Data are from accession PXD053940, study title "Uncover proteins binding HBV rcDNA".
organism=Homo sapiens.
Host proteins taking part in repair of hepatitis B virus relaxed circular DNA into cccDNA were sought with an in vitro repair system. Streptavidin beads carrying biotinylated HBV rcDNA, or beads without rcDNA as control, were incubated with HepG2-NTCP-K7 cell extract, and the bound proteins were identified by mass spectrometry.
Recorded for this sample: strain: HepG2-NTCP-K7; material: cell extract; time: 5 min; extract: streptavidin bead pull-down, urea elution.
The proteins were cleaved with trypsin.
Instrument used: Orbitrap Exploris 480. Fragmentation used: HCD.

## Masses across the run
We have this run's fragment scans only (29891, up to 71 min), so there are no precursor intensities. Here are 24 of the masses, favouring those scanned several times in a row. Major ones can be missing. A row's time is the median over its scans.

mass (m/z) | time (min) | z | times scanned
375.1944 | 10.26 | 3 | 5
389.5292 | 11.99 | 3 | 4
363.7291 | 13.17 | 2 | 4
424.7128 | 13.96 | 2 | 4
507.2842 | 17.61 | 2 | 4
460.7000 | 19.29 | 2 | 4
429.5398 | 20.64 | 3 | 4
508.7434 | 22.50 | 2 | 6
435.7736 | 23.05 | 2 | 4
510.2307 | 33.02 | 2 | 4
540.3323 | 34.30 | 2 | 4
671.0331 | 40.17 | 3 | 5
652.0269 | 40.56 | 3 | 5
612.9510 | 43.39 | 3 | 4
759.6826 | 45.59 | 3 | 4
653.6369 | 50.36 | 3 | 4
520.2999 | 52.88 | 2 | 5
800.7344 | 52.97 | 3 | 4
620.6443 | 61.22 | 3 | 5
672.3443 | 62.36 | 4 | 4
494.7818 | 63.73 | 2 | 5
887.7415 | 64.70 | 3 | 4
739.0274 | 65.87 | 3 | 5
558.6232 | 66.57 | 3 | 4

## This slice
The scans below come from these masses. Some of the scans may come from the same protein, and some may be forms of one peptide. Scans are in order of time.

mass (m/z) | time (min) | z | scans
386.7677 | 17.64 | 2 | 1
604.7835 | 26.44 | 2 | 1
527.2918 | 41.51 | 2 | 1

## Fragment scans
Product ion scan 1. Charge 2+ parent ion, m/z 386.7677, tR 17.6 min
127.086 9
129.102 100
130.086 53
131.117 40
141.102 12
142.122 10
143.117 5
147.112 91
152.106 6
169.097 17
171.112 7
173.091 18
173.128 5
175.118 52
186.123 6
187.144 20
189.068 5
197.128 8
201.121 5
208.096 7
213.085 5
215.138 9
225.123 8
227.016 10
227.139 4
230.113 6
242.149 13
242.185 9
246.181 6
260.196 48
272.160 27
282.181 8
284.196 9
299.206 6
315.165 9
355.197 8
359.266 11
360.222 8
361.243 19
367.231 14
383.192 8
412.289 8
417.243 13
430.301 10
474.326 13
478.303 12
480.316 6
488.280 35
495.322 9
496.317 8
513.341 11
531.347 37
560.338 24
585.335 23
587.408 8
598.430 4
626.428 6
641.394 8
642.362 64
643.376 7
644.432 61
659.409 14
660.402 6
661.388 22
Plausible peptides:
#1 KGLLTLK: uncertain, 40%
#2 KGLLLTK: outside chance, 30%
What each peak is for the first candidate:
147.112 → y1
260.196 → y2
361.243 → y3
474.326 → y4
587.408 → y5
644.432 → y6
186.123 → b2
299.206 → b3
412.289 → b4
513.341 → b5
626.428 → b6
129.102 → y1-H2O
130.086 → y1-NH3
242.185 → y2-H2O
169.097 → b2-NH3
282.181 → b3-NH3
495.322 → b5-H2O
496.317 → b5-NH3
598.430 → a6
284.196 → int(GLL)

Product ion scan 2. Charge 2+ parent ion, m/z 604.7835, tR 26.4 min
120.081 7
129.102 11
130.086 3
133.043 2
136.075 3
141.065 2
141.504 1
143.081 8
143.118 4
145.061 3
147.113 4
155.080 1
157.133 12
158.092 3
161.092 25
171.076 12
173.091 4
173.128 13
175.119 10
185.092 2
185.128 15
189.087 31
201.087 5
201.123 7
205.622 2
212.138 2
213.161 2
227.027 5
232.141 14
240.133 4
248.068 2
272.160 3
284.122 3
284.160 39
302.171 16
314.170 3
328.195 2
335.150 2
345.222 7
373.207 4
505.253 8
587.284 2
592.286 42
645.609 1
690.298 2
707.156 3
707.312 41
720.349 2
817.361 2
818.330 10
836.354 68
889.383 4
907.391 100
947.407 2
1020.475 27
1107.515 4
Plausible peptides:
#1 TSLAEDSC[Carbamidomethyl]LGR: secure, 99%
From: Nuclear factor of activated T-cells, cytoplasmic 2 (NFATC2, Q13469)
What each peak is:
175.119 → y1
232.141 → y2
345.222 → y3
505.253 → y4
592.286 → y5
707.312 → y6
836.354 → y7
907.391 → y8
1020.475 → y9
1107.515 → y10
189.087 → b2
302.171 → b3
373.207 → b4
158.092 → y1-NH3
328.195 → y3-NH3
889.383 → y8-H2O
171.076 → b2-H2O
284.160 → b3-H2O
161.092 → a2
157.133 → int(LA-CO)
173.091 → int(AE-CO)
173.128 → int(SL-CO)
185.128 → int(LA)
201.087 → int(AE)
201.123 → int(SL)
248.068 → int(SC[Carbamidomethyl])
272.160 → int(SLA)
314.170 → int(LAE)
133.043 → Imm-C(cam)

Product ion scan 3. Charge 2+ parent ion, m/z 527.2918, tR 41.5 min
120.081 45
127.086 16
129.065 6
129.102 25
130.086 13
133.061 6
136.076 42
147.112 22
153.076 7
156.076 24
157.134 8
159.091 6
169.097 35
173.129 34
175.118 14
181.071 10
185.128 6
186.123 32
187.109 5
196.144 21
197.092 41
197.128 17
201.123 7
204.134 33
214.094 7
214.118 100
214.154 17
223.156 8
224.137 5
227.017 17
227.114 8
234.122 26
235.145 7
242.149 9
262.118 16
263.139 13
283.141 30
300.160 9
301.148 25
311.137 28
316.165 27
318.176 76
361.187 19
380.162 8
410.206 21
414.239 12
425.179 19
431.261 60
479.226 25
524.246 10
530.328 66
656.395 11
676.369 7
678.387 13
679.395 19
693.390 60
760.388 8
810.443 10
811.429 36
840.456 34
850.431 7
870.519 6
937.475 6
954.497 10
Plausible peptides:
#1 VNFYVINGK: secure, 99%
From: Nuclear factor of activated T-cells, cytoplasmic 2 (NFATC2, Q13469)
What each peak is:
147.112 → y1
204.134 → y2
318.176 → y3
431.261 → y4
530.328 → y5
693.390 → y6
840.456 → y7
954.497 → y8
214.118 → b2
361.187 → b3
524.246 → b4
850.431 → b7
129.102 → y1-H2O
130.086 → y1-NH3
187.109 → y2-NH3
301.148 → y3-NH3
414.239 → y4-NH3
676.369 → y6-NH3
937.475 → y8-NH3
197.092 → b2-NH3
186.123 → a2
234.122 → int(NF-CO)
235.145 → int(YV-CO)
262.118 → int(NF)
263.139 → int(YV)
283.141 → int(FY-CO)
311.137 → int(FY)
410.206 → int(FYV)
425.179 → int(NFY)
120.081 → Imm-F
136.076 → Imm-Y

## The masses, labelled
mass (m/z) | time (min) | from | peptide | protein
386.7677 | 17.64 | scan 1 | KGLLTLK (only a guess) | -
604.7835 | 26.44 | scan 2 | TSLAEDSC[Carbamidomethyl]LGR | NFATC2
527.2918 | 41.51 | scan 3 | VNFYVINGK | NFATC2

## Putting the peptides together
- Scans 2 and 3: 2 peptides of Nuclear factor of activated T-cells, cytoplasmic 2 (NFATC2, Q13469). These scans cover residues 224-234 and 656-664 of its 925 residues.